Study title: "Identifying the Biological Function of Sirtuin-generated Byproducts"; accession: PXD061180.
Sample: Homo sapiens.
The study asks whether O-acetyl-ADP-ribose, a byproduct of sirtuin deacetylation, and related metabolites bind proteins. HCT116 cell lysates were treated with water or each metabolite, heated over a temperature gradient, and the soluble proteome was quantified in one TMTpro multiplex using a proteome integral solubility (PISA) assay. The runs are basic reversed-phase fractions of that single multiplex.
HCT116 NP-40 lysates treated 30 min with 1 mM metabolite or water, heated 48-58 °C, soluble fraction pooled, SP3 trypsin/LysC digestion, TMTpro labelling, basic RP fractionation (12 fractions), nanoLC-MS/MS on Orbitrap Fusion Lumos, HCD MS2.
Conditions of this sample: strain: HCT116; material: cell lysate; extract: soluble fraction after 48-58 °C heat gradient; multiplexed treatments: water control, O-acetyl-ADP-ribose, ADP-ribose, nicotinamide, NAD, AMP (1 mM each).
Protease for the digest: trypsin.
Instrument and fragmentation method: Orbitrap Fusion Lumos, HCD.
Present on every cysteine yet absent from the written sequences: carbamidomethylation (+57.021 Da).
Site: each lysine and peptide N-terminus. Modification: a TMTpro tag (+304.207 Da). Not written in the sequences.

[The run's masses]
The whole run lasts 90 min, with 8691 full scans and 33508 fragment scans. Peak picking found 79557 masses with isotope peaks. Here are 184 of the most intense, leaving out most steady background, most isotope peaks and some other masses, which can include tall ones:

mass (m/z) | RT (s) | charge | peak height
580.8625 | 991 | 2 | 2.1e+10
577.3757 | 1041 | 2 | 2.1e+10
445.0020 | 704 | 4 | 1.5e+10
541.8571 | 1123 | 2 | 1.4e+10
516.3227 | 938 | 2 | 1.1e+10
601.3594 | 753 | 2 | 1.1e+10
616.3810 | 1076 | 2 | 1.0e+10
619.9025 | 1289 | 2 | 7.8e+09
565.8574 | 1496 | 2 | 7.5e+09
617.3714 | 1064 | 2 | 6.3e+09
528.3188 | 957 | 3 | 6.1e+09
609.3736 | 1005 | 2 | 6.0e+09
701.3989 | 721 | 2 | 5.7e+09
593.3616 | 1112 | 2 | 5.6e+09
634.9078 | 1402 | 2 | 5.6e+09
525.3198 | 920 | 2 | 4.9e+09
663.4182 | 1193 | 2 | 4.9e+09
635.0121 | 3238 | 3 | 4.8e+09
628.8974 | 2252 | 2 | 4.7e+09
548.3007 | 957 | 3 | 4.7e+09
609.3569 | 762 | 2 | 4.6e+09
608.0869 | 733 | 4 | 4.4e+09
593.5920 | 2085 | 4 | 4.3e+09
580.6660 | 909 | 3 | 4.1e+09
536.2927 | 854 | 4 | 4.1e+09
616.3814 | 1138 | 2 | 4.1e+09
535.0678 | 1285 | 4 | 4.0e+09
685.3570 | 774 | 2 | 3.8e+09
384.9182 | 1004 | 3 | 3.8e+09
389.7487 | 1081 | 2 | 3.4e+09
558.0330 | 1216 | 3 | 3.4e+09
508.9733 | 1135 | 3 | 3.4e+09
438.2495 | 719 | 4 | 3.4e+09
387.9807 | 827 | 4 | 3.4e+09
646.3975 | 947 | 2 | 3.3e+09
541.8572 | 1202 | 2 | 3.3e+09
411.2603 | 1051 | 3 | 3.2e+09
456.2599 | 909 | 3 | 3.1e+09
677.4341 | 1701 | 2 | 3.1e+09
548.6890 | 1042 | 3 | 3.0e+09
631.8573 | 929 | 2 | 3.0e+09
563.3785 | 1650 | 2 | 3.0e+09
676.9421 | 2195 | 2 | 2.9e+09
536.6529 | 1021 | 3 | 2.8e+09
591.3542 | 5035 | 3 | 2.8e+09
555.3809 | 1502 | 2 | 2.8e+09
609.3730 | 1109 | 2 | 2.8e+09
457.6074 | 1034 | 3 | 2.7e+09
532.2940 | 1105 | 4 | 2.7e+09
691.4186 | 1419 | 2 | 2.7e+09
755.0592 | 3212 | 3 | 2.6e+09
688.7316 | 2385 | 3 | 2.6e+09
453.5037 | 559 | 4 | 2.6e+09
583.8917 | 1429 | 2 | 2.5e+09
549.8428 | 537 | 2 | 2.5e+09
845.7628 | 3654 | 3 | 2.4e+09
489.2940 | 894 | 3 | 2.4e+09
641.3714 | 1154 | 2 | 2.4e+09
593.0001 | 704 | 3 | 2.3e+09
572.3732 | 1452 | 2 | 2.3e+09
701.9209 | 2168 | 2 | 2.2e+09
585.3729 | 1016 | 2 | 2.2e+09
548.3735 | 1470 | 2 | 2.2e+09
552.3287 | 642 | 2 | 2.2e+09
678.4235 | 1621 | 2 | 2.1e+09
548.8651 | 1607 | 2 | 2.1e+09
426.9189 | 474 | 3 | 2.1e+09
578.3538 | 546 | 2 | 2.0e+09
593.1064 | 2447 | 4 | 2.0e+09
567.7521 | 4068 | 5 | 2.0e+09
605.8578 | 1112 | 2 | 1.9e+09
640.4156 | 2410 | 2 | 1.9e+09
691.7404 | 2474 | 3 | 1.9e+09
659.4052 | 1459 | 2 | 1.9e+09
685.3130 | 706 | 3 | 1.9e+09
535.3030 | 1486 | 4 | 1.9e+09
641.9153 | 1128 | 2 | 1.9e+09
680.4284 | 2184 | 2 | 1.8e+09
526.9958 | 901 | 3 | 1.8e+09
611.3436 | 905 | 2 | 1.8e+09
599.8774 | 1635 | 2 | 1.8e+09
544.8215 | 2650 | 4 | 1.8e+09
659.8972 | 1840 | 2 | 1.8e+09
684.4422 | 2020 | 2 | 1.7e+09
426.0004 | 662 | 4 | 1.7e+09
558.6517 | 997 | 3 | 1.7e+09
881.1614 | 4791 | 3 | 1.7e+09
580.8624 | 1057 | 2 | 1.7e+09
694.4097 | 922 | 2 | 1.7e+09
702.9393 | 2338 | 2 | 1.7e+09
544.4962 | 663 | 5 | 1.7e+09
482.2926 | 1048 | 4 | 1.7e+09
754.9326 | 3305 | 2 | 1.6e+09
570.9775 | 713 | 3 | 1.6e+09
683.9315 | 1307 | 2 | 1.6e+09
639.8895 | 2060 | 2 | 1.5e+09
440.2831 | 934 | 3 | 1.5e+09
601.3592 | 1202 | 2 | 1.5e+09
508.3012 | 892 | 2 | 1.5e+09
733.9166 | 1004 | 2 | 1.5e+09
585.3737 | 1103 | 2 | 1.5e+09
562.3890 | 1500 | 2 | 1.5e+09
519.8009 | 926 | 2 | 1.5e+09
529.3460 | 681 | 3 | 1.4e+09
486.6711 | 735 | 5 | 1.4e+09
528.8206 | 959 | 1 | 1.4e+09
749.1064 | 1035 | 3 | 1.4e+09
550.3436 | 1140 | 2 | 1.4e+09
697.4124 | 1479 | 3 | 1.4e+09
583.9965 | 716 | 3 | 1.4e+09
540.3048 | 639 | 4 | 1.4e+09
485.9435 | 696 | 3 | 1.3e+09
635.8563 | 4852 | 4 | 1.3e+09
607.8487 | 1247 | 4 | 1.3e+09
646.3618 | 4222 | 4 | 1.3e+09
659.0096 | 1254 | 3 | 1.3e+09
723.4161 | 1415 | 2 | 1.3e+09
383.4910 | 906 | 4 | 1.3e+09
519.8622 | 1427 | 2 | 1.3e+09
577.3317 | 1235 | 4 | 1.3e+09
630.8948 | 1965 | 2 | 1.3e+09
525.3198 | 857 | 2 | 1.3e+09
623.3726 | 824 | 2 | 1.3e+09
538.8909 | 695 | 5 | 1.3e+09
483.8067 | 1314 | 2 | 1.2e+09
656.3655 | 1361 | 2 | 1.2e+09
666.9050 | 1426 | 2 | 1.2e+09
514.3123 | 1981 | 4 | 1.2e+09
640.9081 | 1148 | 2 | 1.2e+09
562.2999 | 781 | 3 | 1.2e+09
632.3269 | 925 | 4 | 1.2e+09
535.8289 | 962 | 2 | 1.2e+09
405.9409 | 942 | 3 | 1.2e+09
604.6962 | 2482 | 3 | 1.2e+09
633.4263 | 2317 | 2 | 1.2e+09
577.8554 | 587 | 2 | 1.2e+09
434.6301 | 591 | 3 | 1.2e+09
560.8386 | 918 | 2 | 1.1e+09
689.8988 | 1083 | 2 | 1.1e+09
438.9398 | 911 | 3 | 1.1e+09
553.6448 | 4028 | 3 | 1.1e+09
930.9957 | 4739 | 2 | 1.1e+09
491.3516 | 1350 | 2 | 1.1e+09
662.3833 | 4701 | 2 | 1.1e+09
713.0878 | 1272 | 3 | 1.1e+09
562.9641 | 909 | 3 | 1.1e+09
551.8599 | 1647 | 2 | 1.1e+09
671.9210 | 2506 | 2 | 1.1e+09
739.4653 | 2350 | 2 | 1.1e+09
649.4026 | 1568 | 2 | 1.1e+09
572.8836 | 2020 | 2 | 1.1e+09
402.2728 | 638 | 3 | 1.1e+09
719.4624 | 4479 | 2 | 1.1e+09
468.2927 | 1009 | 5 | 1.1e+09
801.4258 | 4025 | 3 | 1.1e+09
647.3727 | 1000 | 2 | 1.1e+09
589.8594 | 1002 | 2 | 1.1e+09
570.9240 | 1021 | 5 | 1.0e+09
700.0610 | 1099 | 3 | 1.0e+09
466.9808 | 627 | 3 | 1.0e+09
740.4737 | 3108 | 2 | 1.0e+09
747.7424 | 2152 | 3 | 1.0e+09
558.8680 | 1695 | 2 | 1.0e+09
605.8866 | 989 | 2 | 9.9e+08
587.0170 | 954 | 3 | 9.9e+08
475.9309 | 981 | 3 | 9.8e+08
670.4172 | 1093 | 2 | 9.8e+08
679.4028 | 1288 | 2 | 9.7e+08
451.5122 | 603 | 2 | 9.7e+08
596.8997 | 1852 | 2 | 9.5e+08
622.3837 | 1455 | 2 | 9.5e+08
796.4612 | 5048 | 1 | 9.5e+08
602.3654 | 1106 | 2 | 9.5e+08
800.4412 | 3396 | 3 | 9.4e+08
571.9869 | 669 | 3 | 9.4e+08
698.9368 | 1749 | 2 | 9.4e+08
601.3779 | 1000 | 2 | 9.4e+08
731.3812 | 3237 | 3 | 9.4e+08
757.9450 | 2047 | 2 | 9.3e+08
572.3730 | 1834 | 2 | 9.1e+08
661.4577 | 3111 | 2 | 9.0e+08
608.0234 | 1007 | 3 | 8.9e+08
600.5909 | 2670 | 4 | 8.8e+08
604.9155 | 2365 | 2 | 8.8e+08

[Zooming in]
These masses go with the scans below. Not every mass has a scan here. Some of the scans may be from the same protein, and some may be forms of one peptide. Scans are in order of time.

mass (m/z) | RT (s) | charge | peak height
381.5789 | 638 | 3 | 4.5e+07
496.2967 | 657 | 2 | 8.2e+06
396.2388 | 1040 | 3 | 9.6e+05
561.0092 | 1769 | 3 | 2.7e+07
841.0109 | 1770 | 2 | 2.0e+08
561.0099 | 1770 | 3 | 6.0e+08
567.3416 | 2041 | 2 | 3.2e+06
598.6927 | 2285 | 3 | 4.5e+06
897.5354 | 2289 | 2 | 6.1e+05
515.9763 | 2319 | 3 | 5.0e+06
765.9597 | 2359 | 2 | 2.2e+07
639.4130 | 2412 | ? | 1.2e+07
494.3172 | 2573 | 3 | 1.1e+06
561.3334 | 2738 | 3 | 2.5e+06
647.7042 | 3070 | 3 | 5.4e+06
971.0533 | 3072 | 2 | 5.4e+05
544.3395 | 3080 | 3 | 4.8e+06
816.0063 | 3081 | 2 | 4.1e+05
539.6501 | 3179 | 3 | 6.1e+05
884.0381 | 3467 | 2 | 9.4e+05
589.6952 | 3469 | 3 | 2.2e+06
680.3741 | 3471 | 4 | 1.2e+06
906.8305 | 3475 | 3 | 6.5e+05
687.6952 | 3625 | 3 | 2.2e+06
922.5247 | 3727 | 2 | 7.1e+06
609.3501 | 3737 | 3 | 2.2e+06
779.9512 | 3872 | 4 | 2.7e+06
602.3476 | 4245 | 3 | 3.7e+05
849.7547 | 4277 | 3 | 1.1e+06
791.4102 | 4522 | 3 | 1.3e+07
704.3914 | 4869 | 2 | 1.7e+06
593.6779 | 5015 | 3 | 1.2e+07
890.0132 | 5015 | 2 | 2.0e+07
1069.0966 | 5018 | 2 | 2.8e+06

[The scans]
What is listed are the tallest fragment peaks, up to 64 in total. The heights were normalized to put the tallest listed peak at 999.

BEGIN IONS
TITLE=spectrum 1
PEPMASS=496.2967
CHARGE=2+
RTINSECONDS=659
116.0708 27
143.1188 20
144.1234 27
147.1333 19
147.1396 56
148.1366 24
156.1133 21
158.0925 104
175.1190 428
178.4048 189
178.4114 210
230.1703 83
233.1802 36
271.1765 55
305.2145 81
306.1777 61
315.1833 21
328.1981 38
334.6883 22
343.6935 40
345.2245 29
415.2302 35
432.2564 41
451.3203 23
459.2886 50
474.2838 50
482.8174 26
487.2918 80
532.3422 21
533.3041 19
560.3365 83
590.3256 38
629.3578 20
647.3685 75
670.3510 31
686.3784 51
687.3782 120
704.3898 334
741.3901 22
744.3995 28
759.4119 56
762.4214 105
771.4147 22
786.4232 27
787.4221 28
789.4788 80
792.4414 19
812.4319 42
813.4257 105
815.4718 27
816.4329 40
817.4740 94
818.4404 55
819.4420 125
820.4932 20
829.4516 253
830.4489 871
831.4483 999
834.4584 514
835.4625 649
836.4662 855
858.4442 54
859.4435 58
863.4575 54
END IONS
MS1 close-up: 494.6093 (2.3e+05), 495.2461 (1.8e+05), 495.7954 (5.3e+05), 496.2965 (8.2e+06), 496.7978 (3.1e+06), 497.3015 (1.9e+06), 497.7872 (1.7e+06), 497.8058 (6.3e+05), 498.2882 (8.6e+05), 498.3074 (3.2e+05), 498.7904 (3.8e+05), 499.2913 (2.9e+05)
Fragment annotation: 175.12: y1; 345.22: y3; 432.26: y4; 533.30: y5; 590.33: y6; 459.29: b2; 560.34: b3; 647.37: b4; 704.39: b5; 817.47: b6; 158.09: y1-17; 271.18: y2-17; 328.20: y3-17; 415.23: y4-17; 629.36: b4-18; 686.38: b5-18; 532.34: a3; 789.48: a6; 487.29: precursor-18(2+); 305.21: tag ion
Best hit: PGTSGLR
Assignment confidence: 0.99
Source protein: Phosphoglucomutase-1 (PGM1, P36871)

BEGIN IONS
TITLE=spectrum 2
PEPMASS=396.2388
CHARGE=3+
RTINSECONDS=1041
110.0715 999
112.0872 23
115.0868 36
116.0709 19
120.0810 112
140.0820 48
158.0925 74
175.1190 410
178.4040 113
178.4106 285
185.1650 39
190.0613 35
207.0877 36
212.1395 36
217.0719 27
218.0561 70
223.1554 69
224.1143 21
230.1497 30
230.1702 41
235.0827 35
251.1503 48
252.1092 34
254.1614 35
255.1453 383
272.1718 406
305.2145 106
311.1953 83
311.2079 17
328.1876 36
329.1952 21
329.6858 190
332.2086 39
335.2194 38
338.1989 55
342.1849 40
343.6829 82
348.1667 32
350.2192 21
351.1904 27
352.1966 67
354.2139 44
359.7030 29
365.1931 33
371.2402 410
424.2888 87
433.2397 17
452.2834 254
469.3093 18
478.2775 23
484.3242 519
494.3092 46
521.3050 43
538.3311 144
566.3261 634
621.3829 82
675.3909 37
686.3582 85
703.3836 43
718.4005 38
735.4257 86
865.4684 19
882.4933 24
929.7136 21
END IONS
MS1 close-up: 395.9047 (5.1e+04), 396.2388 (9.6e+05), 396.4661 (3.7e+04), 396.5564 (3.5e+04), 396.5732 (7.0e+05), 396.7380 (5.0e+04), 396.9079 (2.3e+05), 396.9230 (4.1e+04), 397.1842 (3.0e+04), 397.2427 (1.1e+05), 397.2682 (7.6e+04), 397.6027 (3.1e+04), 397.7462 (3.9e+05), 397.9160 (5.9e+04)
Fragment annotation: 175.12: y1; 272.17: y2; 371.24: y3; 484.32: y4; 621.38: y5; 311.20: y5(2+); 735.43: y6; 452.28: b1; 566.33: b2; 703.38: b3; 352.20: b3(2+); 158.09: y1-17; 254.16: y2-18; 255.15: y2-17; 354.21: y3-17; 718.40: y6-17; 359.70: y6-17(2+); 686.36: b3-17; 343.68: b3-17(2+); 424.29: a1; 538.33: a2; 675.39: a3; 223.16: HL-28 internal; 224.11: NH-28 internal; 251.15: HL internal; 252.11: NH internal; 350.22: HLV internal; 365.19: NHL internal; 110.07: immonium H; 112.09: immonium R-17; 120.08: immonium F; 305.21: tag ion
Best hit: FNHLVPR
Assignment confidence: 0.99
Source protein: Protein farnesyltransferase subunit beta (FNTB, P49356)

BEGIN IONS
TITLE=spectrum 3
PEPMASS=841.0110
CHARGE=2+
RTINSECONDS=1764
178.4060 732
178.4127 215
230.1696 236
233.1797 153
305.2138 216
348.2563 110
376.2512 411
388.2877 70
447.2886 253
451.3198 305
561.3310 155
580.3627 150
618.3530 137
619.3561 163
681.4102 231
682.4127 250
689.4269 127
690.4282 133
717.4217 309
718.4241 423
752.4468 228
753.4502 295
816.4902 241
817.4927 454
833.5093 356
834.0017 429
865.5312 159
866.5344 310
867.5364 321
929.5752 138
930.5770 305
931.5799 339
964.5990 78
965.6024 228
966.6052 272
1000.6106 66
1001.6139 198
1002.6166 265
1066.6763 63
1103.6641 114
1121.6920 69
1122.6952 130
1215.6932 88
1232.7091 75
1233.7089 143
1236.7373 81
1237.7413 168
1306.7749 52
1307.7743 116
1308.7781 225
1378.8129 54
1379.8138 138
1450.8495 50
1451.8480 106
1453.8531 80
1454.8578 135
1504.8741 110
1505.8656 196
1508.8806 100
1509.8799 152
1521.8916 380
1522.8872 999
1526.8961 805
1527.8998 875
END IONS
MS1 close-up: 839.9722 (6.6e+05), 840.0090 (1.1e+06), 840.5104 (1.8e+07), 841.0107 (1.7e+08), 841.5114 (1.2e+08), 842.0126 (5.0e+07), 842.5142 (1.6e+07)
Fragment annotation: 451.32: y1; 580.36: y2; 681.41: y3; 752.45: y4; 865.53: y5; 964.60: y6; 376.25: b1; 447.29: b2; 561.33: b3; 618.35: b4; 717.42: b5; 816.49: b6; 929.58: b7; 1000.61: b8; 1103.66: y8-17; 348.26: a1; 689.43: a5; 305.21: tag ion
Best hit: AANGVVLATEK
Assignment confidence: 0.99
Source protein: Proteasome subunit alpha type-2 (PSMA2, P25787)

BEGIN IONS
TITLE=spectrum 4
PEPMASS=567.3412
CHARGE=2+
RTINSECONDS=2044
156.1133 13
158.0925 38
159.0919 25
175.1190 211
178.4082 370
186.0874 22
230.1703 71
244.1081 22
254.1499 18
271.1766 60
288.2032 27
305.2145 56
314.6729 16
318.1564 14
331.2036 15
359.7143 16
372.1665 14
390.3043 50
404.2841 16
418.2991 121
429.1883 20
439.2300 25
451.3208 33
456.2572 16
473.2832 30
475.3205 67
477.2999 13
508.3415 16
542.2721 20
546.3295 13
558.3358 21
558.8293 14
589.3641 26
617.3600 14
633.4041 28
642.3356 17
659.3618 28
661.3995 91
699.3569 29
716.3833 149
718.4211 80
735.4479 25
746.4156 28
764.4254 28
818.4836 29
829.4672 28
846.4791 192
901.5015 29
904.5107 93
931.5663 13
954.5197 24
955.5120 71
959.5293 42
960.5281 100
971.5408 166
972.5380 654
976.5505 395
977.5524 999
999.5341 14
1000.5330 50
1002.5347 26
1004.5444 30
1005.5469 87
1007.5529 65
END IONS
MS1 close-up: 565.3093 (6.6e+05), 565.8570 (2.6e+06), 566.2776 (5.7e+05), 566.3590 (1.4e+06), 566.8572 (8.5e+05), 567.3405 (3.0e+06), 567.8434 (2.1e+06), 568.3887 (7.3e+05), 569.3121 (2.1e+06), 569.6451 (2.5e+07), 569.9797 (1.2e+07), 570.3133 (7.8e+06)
Fragment annotation: 175.12: y1; 288.20: y2; 473.28: y4; 659.36: y5; 716.38: y6; 418.30: b1; 475.32: b2; 661.40: b3; 718.42: b4; 846.48: b5; 158.09: y1-17; 271.18: y2-17; 456.26: y4-17; 642.34: y5-17; 699.36: y6-17; 390.30: a1; 633.40: a3; 818.48: a5; 558.34: precursor-18(2+); 558.83: precursor-17(2+); 372.17: WGQ internal; 429.19: GWGQ internal; 159.09: immonium W; 305.21: tag ion
Best hit: IGWGQIR
Assignment confidence: 0.99
Source protein: Eukaryotic translation initiation factor 2 subunit 3B (EIF2S3B, Q2VIR3) (or a close relative)

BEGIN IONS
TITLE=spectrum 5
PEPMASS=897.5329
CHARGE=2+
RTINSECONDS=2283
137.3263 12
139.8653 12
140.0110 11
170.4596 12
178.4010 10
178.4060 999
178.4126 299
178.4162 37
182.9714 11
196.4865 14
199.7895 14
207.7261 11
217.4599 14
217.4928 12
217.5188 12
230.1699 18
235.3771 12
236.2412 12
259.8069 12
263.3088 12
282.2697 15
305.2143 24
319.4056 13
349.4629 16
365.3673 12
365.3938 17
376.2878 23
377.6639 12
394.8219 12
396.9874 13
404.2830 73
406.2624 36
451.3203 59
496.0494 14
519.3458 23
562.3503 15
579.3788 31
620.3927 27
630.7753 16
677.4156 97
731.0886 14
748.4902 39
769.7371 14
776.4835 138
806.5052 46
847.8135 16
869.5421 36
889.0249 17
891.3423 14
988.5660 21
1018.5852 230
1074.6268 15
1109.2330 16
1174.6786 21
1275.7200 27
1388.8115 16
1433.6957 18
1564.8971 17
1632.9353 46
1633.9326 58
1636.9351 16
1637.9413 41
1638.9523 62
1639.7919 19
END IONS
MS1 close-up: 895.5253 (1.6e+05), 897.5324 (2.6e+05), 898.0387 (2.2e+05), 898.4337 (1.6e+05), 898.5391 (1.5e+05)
Fragment annotation: 451.32: y1; 579.38: y2; 806.51: y4; 1018.59: y6; 1174.68: y8; 1275.72: y9; 1388.81: y10; 406.26: b1; 519.35: b2; 620.39: b3; 677.42: b4; 776.48: b5; 988.57: b7; 562.35: y2-17; 748.49: a5; 889.02: precursor-17(2+); 305.21: tag ion
Best hit: TITGVPDNIQK
Assignment confidence: 0.99
Source protein: Isoform 2 of NHS-like protein 1 (NHSL1, Q5SYE7-2)

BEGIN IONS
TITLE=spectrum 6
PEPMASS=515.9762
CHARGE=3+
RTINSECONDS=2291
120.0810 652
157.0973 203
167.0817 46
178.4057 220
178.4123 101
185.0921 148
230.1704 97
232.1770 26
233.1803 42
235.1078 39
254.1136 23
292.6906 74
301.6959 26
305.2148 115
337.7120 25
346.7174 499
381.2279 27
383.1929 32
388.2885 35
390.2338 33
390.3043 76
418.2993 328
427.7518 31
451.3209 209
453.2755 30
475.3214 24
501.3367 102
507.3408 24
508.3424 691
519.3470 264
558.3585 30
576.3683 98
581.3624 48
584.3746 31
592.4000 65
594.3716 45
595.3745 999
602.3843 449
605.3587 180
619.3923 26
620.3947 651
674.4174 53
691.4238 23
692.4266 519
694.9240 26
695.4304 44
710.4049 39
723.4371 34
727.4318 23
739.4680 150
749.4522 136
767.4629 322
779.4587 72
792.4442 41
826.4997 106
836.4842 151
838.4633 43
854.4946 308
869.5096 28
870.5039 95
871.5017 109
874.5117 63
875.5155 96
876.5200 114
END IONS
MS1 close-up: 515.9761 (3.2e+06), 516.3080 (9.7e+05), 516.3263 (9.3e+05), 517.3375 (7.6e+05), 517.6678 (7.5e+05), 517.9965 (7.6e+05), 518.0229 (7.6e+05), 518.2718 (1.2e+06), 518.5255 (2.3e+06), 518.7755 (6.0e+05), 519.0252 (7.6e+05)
Fragment annotation: 451.32: y1; 508.34: y2; 595.37: y3; 692.43: y4; 346.72: y4(2+); 779.46: y5; 390.23: y5(2+); 418.30: b1; 519.35: b2; 620.39: b3; 767.46: b4; 854.49: b5; 674.42: y4-18; 337.71: y4-18(2+); 381.23: y5-18(2+); 501.34: b2-18; 602.38: b3-18; 749.45: b4-18; 836.48: b5-18; 390.30: a1; 592.40: a3; 739.47: a4; 826.50: a5; 157.10: SP-28 internal; 167.08: SP-18 internal; 185.09: SP internal; 235.11: FS internal; 120.08: immonium F; 305.21: tag ion
Best hit: LTTFSPSGK
Assignment confidence: 0.99
Source protein: Proteasome subunit alpha type-2 (PSMA2, P25787)

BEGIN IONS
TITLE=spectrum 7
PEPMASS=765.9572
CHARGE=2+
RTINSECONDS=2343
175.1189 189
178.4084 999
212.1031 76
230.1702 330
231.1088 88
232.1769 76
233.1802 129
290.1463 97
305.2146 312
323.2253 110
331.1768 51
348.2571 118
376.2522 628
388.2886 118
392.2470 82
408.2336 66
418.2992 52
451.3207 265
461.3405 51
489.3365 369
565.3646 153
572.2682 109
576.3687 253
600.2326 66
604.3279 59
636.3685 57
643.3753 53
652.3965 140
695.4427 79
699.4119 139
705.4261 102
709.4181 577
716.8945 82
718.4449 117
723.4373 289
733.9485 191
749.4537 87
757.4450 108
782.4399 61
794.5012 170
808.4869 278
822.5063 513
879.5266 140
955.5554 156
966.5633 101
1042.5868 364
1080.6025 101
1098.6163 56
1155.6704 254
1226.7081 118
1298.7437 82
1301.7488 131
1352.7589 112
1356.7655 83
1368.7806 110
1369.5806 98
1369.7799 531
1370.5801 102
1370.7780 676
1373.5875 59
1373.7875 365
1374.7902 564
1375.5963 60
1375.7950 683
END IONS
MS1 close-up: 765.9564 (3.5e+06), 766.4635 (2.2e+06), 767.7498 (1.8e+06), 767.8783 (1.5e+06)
Fragment annotation: 451.32: y1; 565.36: y2; 652.40: y3; 709.42: y4; 808.49: y5; 955.56: y6; 1042.59: y7; 1155.67: y8; 376.25: b1; 489.34: b2; 576.37: b3; 723.44: b4; 822.51: b5; 879.53: b6; 966.56: b7; 1080.60: b8; 705.43: b4-18; 348.26: a1; 461.34: a2; 695.44: a4; 757.45: precursor-17(2+); 305.21: tag ion
Best hit: AISFVGSNK
Assignment confidence: 0.99
Source protein: Methylmalonate-semialdehyde/malonate-semialdehyde dehydrogenase [acylating], mitochondrial (ALDH6A1, Q02252)

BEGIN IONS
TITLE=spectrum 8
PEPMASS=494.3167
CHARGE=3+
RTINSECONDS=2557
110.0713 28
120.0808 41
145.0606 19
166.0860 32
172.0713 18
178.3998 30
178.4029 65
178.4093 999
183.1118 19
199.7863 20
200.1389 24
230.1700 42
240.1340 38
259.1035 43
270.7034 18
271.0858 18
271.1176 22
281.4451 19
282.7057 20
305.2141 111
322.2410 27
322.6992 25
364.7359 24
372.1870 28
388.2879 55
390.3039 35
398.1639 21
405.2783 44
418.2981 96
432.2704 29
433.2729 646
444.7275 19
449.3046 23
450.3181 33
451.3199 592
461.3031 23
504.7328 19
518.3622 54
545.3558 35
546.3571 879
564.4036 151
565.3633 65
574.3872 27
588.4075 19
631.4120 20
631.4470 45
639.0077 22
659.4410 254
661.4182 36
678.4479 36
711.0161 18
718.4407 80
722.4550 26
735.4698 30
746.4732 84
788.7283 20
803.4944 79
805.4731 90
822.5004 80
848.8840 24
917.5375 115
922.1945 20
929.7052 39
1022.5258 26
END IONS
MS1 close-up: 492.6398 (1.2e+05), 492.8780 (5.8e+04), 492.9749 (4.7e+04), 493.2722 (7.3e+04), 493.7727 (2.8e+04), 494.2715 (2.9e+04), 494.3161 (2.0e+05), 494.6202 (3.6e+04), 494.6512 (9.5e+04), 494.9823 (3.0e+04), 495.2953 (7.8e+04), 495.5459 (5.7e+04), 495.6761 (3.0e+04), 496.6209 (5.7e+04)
Fragment annotation: 451.32: y1; 564.40: y2; 282.71: y2(2+); 678.45: y3; 735.47: y4; 822.50: y5; 433.27: b1; 546.36: b2; 659.44: b3; 746.47: b4; 803.49: b5; 917.54: b6; 661.42: y3-17; 718.44: y4-17; 805.47: y5-17; 405.28: a1; 518.36: a2; 631.45: a3; 145.06: SG internal; 172.07: GN internal; 259.10: SGN internal; 372.19: LSGN internal; 305.21: tag ion
Best hit: QLLSGNLK
Assignment confidence: 0.99
Source protein: Putative RRN3-like protein RRN3P1 (RRN3P1, Q2M238) (or a close relative)

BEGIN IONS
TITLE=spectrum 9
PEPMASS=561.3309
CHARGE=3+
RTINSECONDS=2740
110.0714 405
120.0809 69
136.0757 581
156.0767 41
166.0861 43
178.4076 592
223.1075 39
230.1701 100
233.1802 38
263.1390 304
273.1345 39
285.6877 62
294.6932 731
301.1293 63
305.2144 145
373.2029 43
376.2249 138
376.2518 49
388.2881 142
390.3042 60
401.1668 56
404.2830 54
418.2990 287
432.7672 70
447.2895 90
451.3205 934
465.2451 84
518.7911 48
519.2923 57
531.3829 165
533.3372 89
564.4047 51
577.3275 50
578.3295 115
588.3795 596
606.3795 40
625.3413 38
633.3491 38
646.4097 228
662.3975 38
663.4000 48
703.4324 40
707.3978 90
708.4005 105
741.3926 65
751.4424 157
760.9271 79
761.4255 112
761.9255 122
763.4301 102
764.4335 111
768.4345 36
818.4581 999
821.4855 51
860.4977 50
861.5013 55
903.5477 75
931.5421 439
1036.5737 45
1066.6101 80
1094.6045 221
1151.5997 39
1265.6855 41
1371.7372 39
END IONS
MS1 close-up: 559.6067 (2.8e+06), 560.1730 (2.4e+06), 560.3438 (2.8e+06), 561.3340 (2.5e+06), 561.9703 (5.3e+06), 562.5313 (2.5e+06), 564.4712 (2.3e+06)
Fragment annotation: 451.32: y1; 588.38: y2; 294.69: y2(2+); 751.44: y3; 376.22: y3(2+); 432.77: y4(2+); 1036.57: y6; 518.79: y6(2+); 1151.60: y7; 418.30: b1; 531.38: b2; 646.41: b3; 703.43: b4; 818.46: b5; 931.54: b6; 1094.60: b7; 390.30: a1; 903.55: a6; 1066.61: a7; 273.13: YH-28 internal; 301.13: YH internal; 401.17: LDGD internal; 110.07: immonium H; 136.08: immonium Y; 305.21: tag ion; 519.29: y6(2+) iso1
Best hit: ILDGDLYHK
Assignment confidence: 0.99
Source protein: Cytoplasmic dynein 1 light intermediate chain 2 (DYNC1LI2, O43237) (or a close relative)

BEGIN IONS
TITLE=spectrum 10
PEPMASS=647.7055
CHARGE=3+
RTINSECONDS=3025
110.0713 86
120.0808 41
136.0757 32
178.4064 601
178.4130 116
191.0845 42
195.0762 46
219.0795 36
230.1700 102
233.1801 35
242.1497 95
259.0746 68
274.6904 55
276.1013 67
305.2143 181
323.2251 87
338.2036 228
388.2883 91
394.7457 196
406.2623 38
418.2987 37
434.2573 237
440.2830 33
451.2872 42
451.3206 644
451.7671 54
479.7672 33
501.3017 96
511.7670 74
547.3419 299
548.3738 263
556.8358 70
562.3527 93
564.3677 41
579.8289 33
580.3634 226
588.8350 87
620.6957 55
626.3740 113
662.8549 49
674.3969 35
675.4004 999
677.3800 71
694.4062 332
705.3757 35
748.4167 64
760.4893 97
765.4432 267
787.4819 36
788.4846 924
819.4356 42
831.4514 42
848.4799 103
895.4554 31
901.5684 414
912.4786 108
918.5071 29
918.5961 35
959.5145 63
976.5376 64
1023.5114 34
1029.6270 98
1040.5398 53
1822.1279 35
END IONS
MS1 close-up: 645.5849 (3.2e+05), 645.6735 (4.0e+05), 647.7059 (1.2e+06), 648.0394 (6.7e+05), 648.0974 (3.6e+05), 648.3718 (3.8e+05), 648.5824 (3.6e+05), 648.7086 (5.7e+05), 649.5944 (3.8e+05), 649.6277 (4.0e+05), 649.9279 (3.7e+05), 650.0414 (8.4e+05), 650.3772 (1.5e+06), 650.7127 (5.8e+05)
Fragment annotation: 451.32: y1; 580.36: y2; 694.41: y3; 765.44: y4; 912.48: y5; 1040.54: y6; 434.26: b1; 547.34: b2; 675.40: b3; 788.48: b4; 901.57: b5; 1029.63: b6; 562.35: y2-18; 677.38: y3-17; 748.42: y4-17; 848.48: y5-64; 895.46: y5-17; 976.54: y6-64; 1023.51: y6-17; 511.77: y6-18(2+); 406.26: a1; 760.49: a4; 626.37: precursor-64(3+); 191.08: M[Oxidation]A-28 internal; 219.08: M[Oxidation]A internal; 242.15: IQ internal; 276.10: QM[Oxidation] internal; 305.21: tag ion
Best hit: EIQLLQM[Oxidation]ANEK
Assignment confidence: 0.99
Source protein: TBC1 domain family member 24 (TBC1D24, Q9ULP9)

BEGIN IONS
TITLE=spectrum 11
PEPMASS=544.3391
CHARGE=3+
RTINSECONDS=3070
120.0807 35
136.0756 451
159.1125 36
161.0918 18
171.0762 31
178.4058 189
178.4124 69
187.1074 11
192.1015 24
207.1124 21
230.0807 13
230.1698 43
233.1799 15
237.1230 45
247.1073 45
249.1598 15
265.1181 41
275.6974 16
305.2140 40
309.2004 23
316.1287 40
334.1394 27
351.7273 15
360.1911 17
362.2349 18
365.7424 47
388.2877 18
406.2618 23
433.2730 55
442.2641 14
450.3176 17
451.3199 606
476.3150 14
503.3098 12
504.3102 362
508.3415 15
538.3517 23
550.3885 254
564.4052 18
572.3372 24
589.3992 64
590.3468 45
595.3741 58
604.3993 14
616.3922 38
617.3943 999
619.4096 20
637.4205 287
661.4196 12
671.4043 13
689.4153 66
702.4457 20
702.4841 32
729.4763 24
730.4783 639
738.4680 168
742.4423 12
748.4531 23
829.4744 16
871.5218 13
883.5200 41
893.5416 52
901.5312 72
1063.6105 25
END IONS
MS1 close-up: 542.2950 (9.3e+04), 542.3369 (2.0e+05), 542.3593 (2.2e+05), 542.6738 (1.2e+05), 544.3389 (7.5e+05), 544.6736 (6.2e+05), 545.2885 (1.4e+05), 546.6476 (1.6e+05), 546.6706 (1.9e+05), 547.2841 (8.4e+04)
Fragment annotation: 451.32: y1; 550.39: y2; 275.70: y2(2+); 637.42: y3; 738.47: y4; 901.53: y5; 362.23: b1; 433.27: b2; 504.31: b3; 617.39: b4; 730.48: b5; 893.54: b6; 619.41: y3-18; 883.52: y5-18; 442.26: y5-18(2+); 1063.61: b8-18; 476.32: a3; 589.40: a4; 702.48: a5; 159.11: SV-28 internal; 187.11: SV internal; 237.12: YT-28 internal; 247.11: YT-18 internal; 265.12: YT internal; 136.08: immonium Y; 305.21: tag ion
Best hit: GAALIYTSVK
Assignment confidence: 0.99
Source protein: Cytoplasmic dynein 1 light intermediate chain 2 (DYNC1LI2, O43237) (or a close relative)

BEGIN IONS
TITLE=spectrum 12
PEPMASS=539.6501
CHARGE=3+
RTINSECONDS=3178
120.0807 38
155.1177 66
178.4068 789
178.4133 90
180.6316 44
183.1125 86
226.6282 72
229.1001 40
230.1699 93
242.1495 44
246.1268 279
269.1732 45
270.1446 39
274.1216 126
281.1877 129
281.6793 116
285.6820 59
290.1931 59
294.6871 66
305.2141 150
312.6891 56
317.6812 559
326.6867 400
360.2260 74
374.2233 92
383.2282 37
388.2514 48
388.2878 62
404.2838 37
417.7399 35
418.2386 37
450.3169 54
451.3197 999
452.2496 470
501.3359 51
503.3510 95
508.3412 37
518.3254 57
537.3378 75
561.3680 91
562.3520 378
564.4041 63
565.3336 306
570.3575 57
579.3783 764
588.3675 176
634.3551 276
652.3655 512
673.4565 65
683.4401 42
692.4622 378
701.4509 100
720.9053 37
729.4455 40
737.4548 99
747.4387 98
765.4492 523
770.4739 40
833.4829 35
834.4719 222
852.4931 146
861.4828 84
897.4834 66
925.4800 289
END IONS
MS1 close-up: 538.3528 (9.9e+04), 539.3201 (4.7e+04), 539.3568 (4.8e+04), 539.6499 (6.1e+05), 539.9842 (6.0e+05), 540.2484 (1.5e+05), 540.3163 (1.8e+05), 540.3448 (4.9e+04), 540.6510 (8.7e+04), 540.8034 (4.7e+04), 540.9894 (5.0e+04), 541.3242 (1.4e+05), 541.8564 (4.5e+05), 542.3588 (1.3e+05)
Fragment annotation: 451.32: y1; 579.38: y2; 290.19: y2(2+); 692.46: y3; 852.49: y4; 452.25: b1; 565.33: b2; 652.37: b3; 765.45: b4; 925.48: b5; 561.37: y2-18; 562.35: y2-17; 281.68: y2-17(2+); 418.24: y4-17(2+); 501.34: b2-64; 588.37: b3-64; 634.36: b3-18; 701.45: b4-64; 747.44: b4-18; 861.48: b5-64; 537.34: a2; 737.45: a4; 897.48: a5; 242.15: LQ internal; 246.13: LC-28 internal; 274.12: LC internal; 305.21: tag ion
Best hit: M[Oxidation]ISLCLQK
Assignment confidence: 0.99
Source protein: Serine/threonine-protein kinase OSR1 (OXSR1, O95747)

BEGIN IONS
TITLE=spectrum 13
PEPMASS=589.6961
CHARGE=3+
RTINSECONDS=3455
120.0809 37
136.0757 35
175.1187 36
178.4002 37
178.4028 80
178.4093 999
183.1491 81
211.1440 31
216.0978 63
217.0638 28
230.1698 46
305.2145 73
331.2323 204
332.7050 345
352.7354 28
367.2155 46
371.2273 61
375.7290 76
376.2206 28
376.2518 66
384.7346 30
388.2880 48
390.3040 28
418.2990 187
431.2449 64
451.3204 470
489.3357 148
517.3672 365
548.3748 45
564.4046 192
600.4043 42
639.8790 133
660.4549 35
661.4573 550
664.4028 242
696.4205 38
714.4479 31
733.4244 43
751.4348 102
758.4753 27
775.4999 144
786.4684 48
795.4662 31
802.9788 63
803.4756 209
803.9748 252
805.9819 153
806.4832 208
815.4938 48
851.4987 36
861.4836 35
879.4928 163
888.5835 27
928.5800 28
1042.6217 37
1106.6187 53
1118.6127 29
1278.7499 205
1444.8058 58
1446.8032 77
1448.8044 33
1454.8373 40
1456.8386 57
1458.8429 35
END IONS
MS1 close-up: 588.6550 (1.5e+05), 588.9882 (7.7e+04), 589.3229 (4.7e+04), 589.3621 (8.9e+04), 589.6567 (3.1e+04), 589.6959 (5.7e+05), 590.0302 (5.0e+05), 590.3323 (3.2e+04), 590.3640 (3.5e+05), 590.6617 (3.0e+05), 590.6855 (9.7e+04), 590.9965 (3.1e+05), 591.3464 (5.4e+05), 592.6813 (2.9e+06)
Fragment annotation: 451.32: y1; 564.40: y2; 661.46: y3; 331.23: y3(2+); 775.50: y4; 888.58: y5; 418.30: b1; 517.37: b2; 664.40: b3; 751.43: b4; 879.49: b5; 1106.62: b7; 758.48: y4-17; 600.40: b3-64; 733.42: b4-18; 815.49: b5-64; 861.48: b5-18; 928.58: b6-64; 1042.62: b7-64; 390.30: a1; 851.50: a5; 305.21: tag ion
Best hit: IVM[Oxidation]SQLNPLK
Assignment confidence: 0.99
Source protein: Putative RRN3-like protein RRN3P1 (RRN3P1, Q2M238) (or a close relative)

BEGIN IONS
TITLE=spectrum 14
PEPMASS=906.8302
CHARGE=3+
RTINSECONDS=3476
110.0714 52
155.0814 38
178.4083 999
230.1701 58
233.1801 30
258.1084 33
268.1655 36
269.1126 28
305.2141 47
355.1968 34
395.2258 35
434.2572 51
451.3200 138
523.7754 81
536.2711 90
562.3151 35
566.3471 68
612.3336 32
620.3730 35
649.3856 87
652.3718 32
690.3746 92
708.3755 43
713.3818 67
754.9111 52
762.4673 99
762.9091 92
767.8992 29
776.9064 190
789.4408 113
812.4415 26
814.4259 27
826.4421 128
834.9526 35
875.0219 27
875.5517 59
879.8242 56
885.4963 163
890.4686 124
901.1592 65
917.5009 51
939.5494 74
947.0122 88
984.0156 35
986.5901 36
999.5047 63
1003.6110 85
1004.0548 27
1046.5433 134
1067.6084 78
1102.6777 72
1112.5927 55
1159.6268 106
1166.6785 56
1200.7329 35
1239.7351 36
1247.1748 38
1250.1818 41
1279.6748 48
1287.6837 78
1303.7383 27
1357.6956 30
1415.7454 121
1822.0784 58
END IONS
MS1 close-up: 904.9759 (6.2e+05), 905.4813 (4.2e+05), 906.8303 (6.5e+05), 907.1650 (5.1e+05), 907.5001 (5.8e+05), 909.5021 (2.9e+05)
Fragment annotation: 451.32: y1; 566.35: y2; 713.38: y3; 939.55: y5; 1067.61: y6; 1166.68: y7; 1303.74: y8; 652.37: y8(2+); 434.26: b1; 562.32: b2; 690.37: b3; 789.44: b4; 917.50: b5; 1046.54: b6; 1159.63: b7; 1287.68: b8; 1415.75: b9; 776.91: b10(2+); 826.44: b11(2+); 890.47: b12(2+); 947.01: b13(2+); 649.39: y3-64; 762.47: y4-64; 875.55: y5-64; 1003.61: y6-64; 1102.68: y7-64; 1239.74: y8-64; 620.37: y8-64(2+); 767.90: b10-18(2+); 885.50: precursor-64(3+); 901.16: precursor-17(3+); 110.07: immonium H; 305.21: tag ion
Best hit: EQQVQELQQHVQLLM[Oxidation]DK
Assignment confidence: 0.99
Source protein: TBC1 domain family member 2A (TBC1D2, Q9BYX2)

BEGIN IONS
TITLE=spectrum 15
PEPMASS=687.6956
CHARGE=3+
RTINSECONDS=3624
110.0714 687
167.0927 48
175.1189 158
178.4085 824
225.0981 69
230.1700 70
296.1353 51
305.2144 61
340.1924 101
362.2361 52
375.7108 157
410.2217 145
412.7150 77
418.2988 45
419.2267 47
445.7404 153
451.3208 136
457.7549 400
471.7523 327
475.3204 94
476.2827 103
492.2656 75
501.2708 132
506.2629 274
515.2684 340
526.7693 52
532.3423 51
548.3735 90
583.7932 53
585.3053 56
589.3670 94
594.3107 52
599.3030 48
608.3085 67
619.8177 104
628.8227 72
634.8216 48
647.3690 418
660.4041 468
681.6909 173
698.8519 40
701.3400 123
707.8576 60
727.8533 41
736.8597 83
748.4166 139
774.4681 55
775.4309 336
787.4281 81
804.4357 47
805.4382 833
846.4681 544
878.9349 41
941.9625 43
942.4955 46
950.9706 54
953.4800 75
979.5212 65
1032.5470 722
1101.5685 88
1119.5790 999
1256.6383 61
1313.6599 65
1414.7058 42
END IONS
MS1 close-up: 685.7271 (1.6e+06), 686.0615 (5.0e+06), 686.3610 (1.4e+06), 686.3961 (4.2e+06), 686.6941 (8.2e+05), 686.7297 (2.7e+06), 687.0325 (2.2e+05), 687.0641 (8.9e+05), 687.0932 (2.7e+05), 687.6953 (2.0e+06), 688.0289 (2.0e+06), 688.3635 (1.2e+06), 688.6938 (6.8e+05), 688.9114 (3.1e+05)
Fragment annotation: 175.12: y1; 476.28: y4; 589.37: y5; 660.40: y6; 775.43: y7; 846.47: y8; 1032.55: y9; 1119.58: y10; 1256.64: y11; 628.82: y11(2+); 1313.66: y12; 1414.71: y13; 707.86: y13(2+); 362.24: b1; 475.32: b2; 532.34: b3; 647.37: b4; 748.42: b5; 805.44: b6; 942.50: b7; 471.75: b7(2+); 515.27: b8(2+); 608.31: b9(2+); 701.34: b11(2+); 736.86: b12(2+); 1101.57: y10-18; 619.82: y11-18(2+); 698.85: y13-18(2+); 787.43: b6-18; 506.26: b8-18(2+); 599.30: b9-18(2+); 634.82: b10-18(2+); 727.85: b12-18(2+); 681.69: precursor-18(3+); 225.10: HS internal; 296.14: TGH internal; 110.07: immonium H; 305.21: tag ion
Best hit: GLGDTGHSWADALSTIR
Assignment confidence: 0.99
Source protein: Acyl-protein thioesterase 2 (LYPLA2, O95372)

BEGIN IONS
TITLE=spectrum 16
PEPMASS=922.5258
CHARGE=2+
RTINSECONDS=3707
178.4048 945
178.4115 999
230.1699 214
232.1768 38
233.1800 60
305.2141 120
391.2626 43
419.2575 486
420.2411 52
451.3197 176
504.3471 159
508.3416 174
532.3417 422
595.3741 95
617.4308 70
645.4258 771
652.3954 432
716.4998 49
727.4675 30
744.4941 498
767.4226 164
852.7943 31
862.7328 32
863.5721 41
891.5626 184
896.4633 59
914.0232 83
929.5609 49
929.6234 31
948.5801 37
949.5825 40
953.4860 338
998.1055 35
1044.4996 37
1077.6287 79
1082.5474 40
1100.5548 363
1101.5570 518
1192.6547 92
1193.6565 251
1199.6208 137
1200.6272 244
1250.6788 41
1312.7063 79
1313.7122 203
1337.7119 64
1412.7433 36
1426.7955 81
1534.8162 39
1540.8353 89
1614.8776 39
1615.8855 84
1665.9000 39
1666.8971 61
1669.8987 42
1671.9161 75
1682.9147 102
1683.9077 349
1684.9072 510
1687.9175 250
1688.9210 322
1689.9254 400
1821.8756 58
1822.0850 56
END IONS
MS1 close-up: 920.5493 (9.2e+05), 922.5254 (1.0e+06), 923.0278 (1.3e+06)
Fragment annotation: 451.32: y1; 508.34: y2; 595.37: y3; 652.40: y4; 767.42: y5; 896.46: y6; 953.49: y7; 1100.55: y8; 1199.62: y9; 1312.71: y10; 419.26: b1; 532.34: b2; 645.43: b3; 744.49: b4; 891.56: b5; 948.58: b6; 1077.63: b7; 1192.65: b8; 1082.55: y8-18; 727.47: b4-17; 391.26: a1; 504.35: a2; 617.43: a3; 716.50: a4; 863.57: a5; 305.21: tag ion; 949.58: b6 iso1
Best hit: NILVFGEDGSGK
Assignment confidence: 0.99
Source protein: Cytoplasmic dynein 1 light intermediate chain 2 (DYNC1LI2, O43237)

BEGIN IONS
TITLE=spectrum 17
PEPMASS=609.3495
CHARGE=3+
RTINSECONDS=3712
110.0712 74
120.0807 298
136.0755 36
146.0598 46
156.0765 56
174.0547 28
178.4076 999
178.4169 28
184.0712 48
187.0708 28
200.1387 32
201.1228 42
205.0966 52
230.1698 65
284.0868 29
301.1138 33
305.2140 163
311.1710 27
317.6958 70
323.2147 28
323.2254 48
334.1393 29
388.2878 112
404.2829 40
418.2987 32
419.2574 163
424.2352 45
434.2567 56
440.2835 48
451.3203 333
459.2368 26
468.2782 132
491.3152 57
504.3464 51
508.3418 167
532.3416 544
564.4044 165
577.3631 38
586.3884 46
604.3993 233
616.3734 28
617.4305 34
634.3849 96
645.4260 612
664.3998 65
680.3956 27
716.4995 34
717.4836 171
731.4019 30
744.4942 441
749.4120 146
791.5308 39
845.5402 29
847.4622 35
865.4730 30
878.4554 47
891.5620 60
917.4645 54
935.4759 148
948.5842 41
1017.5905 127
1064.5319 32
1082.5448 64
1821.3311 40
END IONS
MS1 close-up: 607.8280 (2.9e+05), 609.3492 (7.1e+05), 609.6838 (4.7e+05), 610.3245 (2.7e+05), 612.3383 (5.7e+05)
Against scan 16, the neutral mass is about 18.01 Da lighter. Shared peaks include scan 16's b1, b2, b3, b4, b5, b6, y1 and y2. Shifted by that mass: that scan's y3 to 577.36, y4 to 634.38, y5 to 749.41, y6 to 878.46, y7 to 935.48.
Fragment annotation: 451.32: y1; 508.34: y2; 577.36: y3; 634.38: y4; 317.70: y4(2+); 749.41: y5; 878.46: y6; 935.48: y7; 1082.54: y8; 419.26: b1; 532.34: b2; 645.43: b3; 744.49: b4; 891.56: b5; 948.58: b6; 491.32: y2-17; 616.37: y4-18; 731.40: y5-18; 917.46: y7-18; 459.24: y7-18(2+); 1064.53: y8-18; 504.35: a2; 617.43: a3; 716.50: a4; 184.07: GS[Dehydrated]G internal; 187.07: GE internal; 205.10: FG internal; 334.14: FGE internal; 120.08: immonium F; 305.21: tag ion
Best hit: NILVFGEDGS[Dehydrated]GK
Assignment confidence: 0.90
Source protein: Cytoplasmic dynein 1 light intermediate chain 2 (DYNC1LI2, O43237)

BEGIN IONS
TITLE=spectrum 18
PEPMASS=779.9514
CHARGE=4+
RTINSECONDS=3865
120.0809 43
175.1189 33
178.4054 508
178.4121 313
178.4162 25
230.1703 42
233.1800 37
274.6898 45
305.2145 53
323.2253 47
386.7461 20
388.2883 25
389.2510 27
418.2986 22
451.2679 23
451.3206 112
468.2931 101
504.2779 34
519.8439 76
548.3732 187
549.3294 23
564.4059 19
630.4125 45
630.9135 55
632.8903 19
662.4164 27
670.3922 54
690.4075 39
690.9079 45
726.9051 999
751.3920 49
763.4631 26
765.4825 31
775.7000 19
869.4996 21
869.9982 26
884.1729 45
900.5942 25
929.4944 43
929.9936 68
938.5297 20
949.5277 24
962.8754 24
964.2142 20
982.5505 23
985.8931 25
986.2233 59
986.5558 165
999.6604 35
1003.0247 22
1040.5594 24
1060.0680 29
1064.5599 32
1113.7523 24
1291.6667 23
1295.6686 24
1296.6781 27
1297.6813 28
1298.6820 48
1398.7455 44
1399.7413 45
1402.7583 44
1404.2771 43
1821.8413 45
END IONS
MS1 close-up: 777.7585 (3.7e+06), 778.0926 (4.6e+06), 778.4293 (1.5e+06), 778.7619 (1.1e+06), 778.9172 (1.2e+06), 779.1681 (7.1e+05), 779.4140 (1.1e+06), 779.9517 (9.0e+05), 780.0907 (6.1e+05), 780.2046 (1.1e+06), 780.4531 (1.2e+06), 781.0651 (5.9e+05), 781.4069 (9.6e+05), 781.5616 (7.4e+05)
Fragment annotation: 175.12: y1; 468.29: y4; 900.59: y5; 999.66: y6; 630.41: y8(2+); 869.50: y12(2+); 519.84: b4(2+); 632.89: b6(2+); 690.41: b7(2+); 929.49: b11(2+); 1003.02: b12(2+); 451.27: y4-17; 775.70: precursor-17(4+); 120.08: immonium F; 305.21: tag ion; 630.91: y8(2+) iso1; 690.91: b7(2+) iso1; 870.00: y12(2+) iso1; 929.99: b11(2+) iso1
Best hit: TTVKPEDAYEDFIVKPPVR
Assignment confidence: 0.98
Source protein: Cytoplasmic dynein 1 light intermediate chain 2 (DYNC1LI2, O43237)

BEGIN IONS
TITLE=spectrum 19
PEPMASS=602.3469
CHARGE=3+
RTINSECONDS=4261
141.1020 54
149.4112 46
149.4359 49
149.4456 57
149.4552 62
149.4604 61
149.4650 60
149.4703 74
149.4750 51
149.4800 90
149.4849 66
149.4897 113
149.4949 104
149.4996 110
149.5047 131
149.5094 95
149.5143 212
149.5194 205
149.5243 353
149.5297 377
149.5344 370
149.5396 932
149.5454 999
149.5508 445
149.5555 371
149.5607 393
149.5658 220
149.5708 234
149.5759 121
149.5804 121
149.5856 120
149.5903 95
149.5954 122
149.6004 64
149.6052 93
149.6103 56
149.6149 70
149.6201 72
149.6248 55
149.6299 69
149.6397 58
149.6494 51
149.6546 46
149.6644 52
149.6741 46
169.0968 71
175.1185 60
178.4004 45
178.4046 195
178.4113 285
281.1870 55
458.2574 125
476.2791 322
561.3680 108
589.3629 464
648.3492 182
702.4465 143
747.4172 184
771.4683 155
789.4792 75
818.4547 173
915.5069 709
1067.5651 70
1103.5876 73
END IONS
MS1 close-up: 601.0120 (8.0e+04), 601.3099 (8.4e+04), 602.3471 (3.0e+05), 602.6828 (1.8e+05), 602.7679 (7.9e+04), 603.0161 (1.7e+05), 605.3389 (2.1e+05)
Fragment annotation: 175.12: y1; 648.35: y5; 747.42: y6; 818.45: y7; 915.51: y8; 458.26: y8(2+); 1103.59: y10; 476.28: b2; 589.36: b3; 702.45: b4; 789.48: b5; 771.47: b5-18; 561.37: a3
Best hit: NGILSTPAVSCIIR
Assignment confidence: 0.99
Source protein: Phosphoglucomutase-1 (PGM1, P36871) (or a close relative)

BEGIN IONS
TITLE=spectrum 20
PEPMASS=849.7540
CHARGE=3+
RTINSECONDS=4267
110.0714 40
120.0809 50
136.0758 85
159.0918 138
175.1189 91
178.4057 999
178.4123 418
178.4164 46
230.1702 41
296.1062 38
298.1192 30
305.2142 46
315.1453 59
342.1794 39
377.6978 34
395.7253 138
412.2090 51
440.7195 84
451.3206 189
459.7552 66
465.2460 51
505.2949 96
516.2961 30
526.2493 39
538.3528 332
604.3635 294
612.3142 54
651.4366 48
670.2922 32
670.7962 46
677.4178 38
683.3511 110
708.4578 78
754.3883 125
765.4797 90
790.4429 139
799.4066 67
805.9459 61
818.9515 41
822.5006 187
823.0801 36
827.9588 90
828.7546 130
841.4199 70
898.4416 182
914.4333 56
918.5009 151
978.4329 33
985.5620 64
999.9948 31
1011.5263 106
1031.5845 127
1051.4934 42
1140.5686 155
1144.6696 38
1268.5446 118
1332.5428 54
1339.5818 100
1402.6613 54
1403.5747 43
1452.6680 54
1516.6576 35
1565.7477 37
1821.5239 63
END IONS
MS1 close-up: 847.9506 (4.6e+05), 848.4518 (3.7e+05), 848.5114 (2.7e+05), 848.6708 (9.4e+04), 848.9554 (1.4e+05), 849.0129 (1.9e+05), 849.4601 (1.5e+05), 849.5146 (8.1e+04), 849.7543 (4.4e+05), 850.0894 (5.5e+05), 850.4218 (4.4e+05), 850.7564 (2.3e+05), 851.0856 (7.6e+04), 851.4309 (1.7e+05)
Fragment annotation: 451.32: y1; 538.35: y2; 651.44: y3; 708.46: y4; 765.48: y5; 822.50: y6; 985.56: y7; 465.25: b1; 612.31: b2; 683.35: b3; 754.39: b4; 841.42: b5; 898.44: b6; 1011.53: b7; 1140.57: b8; 1402.66: b10; 120.08: immonium F; 136.08: immonium Y; 305.21: tag ion
Best hit: CFAASGLEFDCYGGGLSK
Assignment confidence: 0.99
Source protein: Ubiquitin carboxyl-terminal hydrolase 1 (USP1, O94782)

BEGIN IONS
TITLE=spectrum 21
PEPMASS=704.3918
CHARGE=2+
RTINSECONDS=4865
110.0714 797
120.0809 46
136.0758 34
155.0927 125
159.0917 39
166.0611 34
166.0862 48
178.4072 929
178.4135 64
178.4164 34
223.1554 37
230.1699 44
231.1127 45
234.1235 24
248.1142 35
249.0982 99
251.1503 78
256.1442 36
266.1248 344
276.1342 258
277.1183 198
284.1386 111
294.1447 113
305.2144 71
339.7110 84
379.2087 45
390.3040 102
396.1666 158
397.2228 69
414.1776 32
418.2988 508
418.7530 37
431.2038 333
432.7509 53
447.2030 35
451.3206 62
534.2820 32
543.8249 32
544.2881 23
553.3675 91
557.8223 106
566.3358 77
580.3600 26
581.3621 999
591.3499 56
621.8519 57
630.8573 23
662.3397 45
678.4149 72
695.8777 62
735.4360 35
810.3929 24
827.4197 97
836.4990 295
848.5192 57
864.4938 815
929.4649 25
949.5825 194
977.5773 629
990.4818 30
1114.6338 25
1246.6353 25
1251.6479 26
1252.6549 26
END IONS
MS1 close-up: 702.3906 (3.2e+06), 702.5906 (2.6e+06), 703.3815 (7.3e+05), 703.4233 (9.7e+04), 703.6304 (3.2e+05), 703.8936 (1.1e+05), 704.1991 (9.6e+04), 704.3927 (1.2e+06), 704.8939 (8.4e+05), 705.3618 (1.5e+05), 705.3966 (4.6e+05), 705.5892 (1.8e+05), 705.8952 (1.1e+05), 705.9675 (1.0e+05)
Fragment annotation: 166.09: y1; 294.14: y2; 431.20: y3; 544.29: y4; 827.42: y6; 990.48: y7; 418.30: b1; 581.36: b2; 678.41: b3; 864.49: b4; 977.58: b5; 1114.63: b6; 557.82: b6(2+); 621.85: b7(2+); 276.13: y2-18; 277.12: y2-17; 414.18: y3-17; 810.39: y6-17; 390.30: a1; 553.37: a2; 836.50: a4; 949.58: a5; 695.88: precursor-17(2+); 223.16: IH-28 internal; 251.15: IH internal; 256.14: PW-28 internal; 266.12: HQ internal; 284.14: PW internal; 379.21: IHQ internal; 397.22: PWI internal; 447.20: YPW internal; 534.28: PWIH internal; 662.34: PWIHQ internal; 110.07: immonium H; 120.08: immonium F; 136.08: immonium Y; 159.09: immonium W; 305.21: tag ion
Best hit: LYPWIHQF
Assignment confidence: 0.99
Source protein: Carnosine N-methyltransferase (CARNMT1, Q8N4J0)

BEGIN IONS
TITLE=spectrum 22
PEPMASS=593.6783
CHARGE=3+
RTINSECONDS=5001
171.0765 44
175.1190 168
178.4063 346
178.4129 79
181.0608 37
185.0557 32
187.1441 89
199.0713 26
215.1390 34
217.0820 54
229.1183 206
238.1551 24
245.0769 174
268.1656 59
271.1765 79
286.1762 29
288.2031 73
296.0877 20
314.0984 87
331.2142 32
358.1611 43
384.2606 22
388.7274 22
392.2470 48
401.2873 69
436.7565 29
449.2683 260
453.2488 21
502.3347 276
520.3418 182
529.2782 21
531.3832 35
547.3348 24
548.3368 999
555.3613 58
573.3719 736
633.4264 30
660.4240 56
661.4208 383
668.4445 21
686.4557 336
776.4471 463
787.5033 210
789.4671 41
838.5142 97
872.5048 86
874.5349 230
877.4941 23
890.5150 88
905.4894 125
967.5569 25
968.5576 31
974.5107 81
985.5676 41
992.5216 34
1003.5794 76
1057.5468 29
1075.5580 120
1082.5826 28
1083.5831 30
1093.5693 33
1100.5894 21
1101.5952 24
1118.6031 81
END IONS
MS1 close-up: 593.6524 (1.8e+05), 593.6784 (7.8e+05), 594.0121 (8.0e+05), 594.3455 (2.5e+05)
Fragment annotation: 175.12: y1; 288.20: y2; 401.29: y3; 502.33: y4; 573.37: y5; 686.46: y6; 787.50: y7; 874.53: y8; 1003.58: y9; 1118.60: y10; 392.25: b1; 449.27: b2; 548.34: b3; 661.42: b4; 776.45: b5; 905.49: b6; 992.52: b7; 1093.57: b8; 271.18: y2-17; 384.26: y3-17; 555.36: y5-18; 668.44: y6-18; 985.57: y9-18; 1100.59: y10-18; 974.51: b7-18; 1075.56: b8-18; 520.34: a3; 633.43: a4; 877.49: a6; 187.14: TI-28 internal; 199.07: ES-18 internal; 215.14: TI internal; 217.08: ES internal; 229.12: LD internal; 245.08: DE internal; 268.17: TIA-18 internal; 286.18: TIA internal; 358.16: LDE internal; 1101.60: y10-18 iso1
Best hit: SGVLDESTIATILR
Assignment confidence: 0.99
Source protein: Serine/threonine-protein kinase OSR1 (OXSR1, O95747)

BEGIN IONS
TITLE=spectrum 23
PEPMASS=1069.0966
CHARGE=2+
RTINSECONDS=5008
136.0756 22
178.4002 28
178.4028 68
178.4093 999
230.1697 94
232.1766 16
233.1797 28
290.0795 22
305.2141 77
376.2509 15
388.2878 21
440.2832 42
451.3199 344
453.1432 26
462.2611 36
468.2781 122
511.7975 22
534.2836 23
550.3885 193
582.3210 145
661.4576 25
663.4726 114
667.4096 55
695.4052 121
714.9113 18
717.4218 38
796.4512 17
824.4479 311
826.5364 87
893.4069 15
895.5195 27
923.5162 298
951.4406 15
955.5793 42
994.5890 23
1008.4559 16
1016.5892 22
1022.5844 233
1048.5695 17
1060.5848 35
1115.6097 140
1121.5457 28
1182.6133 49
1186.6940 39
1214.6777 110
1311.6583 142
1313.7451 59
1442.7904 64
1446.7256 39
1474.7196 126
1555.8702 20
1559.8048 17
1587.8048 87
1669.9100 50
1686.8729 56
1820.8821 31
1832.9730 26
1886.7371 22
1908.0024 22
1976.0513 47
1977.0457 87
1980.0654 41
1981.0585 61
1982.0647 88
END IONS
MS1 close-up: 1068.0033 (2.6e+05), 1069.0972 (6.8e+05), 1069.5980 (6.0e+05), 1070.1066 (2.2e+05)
Fragment annotation: 451.32: y1; 550.39: y2; 663.47: y3; 826.54: y4; 955.58: y5; 1115.61: y6; 1214.68: y7; 1313.75: y8; 1442.79: y9; 1555.87: y10; 1669.91: y11; 468.28: b1; 582.32: b2; 695.41: b3; 824.45: b4; 923.52: b5; 1022.58: b6; 1182.61: b7; 1311.66: b8; 1474.72: b9; 1587.80: b10; 1686.87: b11; 440.28: a1; 667.41: a3; 796.45: a4; 895.52: a5; 994.59: a6; 1446.73: a9; 1559.80: a10; 1060.58: precursor-17(2+); 290.08: CE internal; 453.14: CEY internal; 136.08: immonium Y; 305.21: tag ion
Best hit: YNIEVVCEYIVK
Assignment confidence: 0.99
Source protein: Eukaryotic translation initiation factor 2 subunit 3B (EIF2S3B, Q2VIR3) (or a close relative)

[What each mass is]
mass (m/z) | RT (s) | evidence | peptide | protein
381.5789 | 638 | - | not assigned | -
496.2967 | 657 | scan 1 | PGTSGLR | PGM1
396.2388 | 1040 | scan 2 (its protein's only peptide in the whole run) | FNHLVPR | FNTB (rests on one peptide)
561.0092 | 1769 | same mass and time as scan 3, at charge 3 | AANGVVLATEK | PSMA2
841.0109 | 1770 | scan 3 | AANGVVLATEK | PSMA2
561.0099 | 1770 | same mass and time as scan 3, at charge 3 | AANGVVLATEK | PSMA2
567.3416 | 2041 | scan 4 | IGWGQIR | EIF2S3B (or a close relative)
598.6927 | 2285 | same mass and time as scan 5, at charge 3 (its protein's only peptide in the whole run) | TITGVPDNIQK | NHSL1 (rests on one peptide)
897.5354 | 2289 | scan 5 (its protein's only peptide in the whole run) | TITGVPDNIQK | NHSL1 (rests on one peptide)
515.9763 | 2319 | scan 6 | LTTFSPSGK | PSMA2
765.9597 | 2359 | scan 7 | AISFVGSNK | ALDH6A1
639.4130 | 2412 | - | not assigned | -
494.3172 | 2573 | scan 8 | QLLSGNLK | RRN3P1 (or a close relative)
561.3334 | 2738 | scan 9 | ILDGDLYHK | DYNC1LI2 (or a close relative)
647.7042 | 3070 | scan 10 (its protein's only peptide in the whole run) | EIQLLQM[Oxidation]ANEK | TBC1D24 (rests on one peptide)
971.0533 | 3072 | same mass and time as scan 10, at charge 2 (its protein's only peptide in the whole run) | EIQLLQM[Oxidation]ANEK | TBC1D24 (rests on one peptide)
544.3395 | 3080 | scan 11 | GAALIYTSVK | DYNC1LI2 (or a close relative)
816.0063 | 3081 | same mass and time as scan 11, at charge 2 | GAALIYTSVK | DYNC1LI2 (or a close relative)
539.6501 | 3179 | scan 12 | M[Oxidation]ISLCLQK | OXSR1
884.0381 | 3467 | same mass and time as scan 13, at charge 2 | IVM[Oxidation]SQLNPLK | RRN3P1 (or a close relative)
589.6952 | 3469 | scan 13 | IVM[Oxidation]SQLNPLK | RRN3P1 (or a close relative)
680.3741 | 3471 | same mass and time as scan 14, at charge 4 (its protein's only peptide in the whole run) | EQQVQELQQHVQLLM[Oxidation]DK | TBC1D2 (rests on one peptide)
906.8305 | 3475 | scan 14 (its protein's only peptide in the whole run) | EQQVQELQQHVQLLM[Oxidation]DK | TBC1D2 (rests on one peptide)
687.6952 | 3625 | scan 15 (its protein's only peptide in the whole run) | GLGDTGHSWADALSTIR | LYPLA2 (rests on one peptide)
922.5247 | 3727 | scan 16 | NILVFGEDGSGK | DYNC1LI2
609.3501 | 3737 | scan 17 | NILVFGEDGS[Dehydrated]GK | DYNC1LI2
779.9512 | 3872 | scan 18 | TTVKPEDAYEDFIVKPPVR | DYNC1LI2
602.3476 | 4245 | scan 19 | NGILSTPAVSCIIR | PGM1 (or a close relative)
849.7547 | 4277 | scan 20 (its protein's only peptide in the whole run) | CFAASGLEFDCYGGGLSK | USP1 (rests on one peptide)
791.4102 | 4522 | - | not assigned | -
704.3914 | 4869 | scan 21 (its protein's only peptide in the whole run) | LYPWIHQF | CARNMT1 (rests on one peptide)
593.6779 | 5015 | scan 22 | SGVLDESTIATILR | OXSR1
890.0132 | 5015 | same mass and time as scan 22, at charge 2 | SGVLDESTIATILR | OXSR1
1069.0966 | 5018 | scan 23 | YNIEVVCEYIVK | EIF2S3B (or a close relative)

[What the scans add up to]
- Scans 1 and 19: 2 peptides of Phosphoglucomutase-1 (PGM1, P36871). These scans cover residues 17-23 and 91-104 of its 562 residues. 1 of the peptides could also come from a close relative.
- Scans 3 and 6: 2 peptides of Proteasome subunit alpha type-2 (PSMA2, P25787). These scans cover residues 10-18 and 40-50 of its 234 residues.
- Scans 4 and 23: 2 peptides of Eukaryotic translation initiation factor 2 subunit 3B (EIF2S3B, Q2VIR3). These scans cover residues 230-241 and 454-460 of its 472 residues. Each could also come from a close relative.
- Scans 8 and 13: 2 peptides of Putative RRN3-like protein RRN3P1 (RRN3P1, Q2M238). These scans cover residues 98-105 and 119-128 of its 152 residues. Each could also come from a close relative.
- Scans 9, 11, 16, 17 and 18: 4 peptides of Cytoplasmic dynein 1 light intermediate chain 2 (DYNC1LI2, O43237). These scans cover residues 56-67, 108-116, 266-275 and 328-346 of its 492 residues. 2 of the peptides could also come from a close relative.
- Scans 12 and 22: 2 peptides of Serine/threonine-protein kinase OSR1 (OXSR1, O95747). These scans cover residues 115-128 and 267-274 of its 527 residues.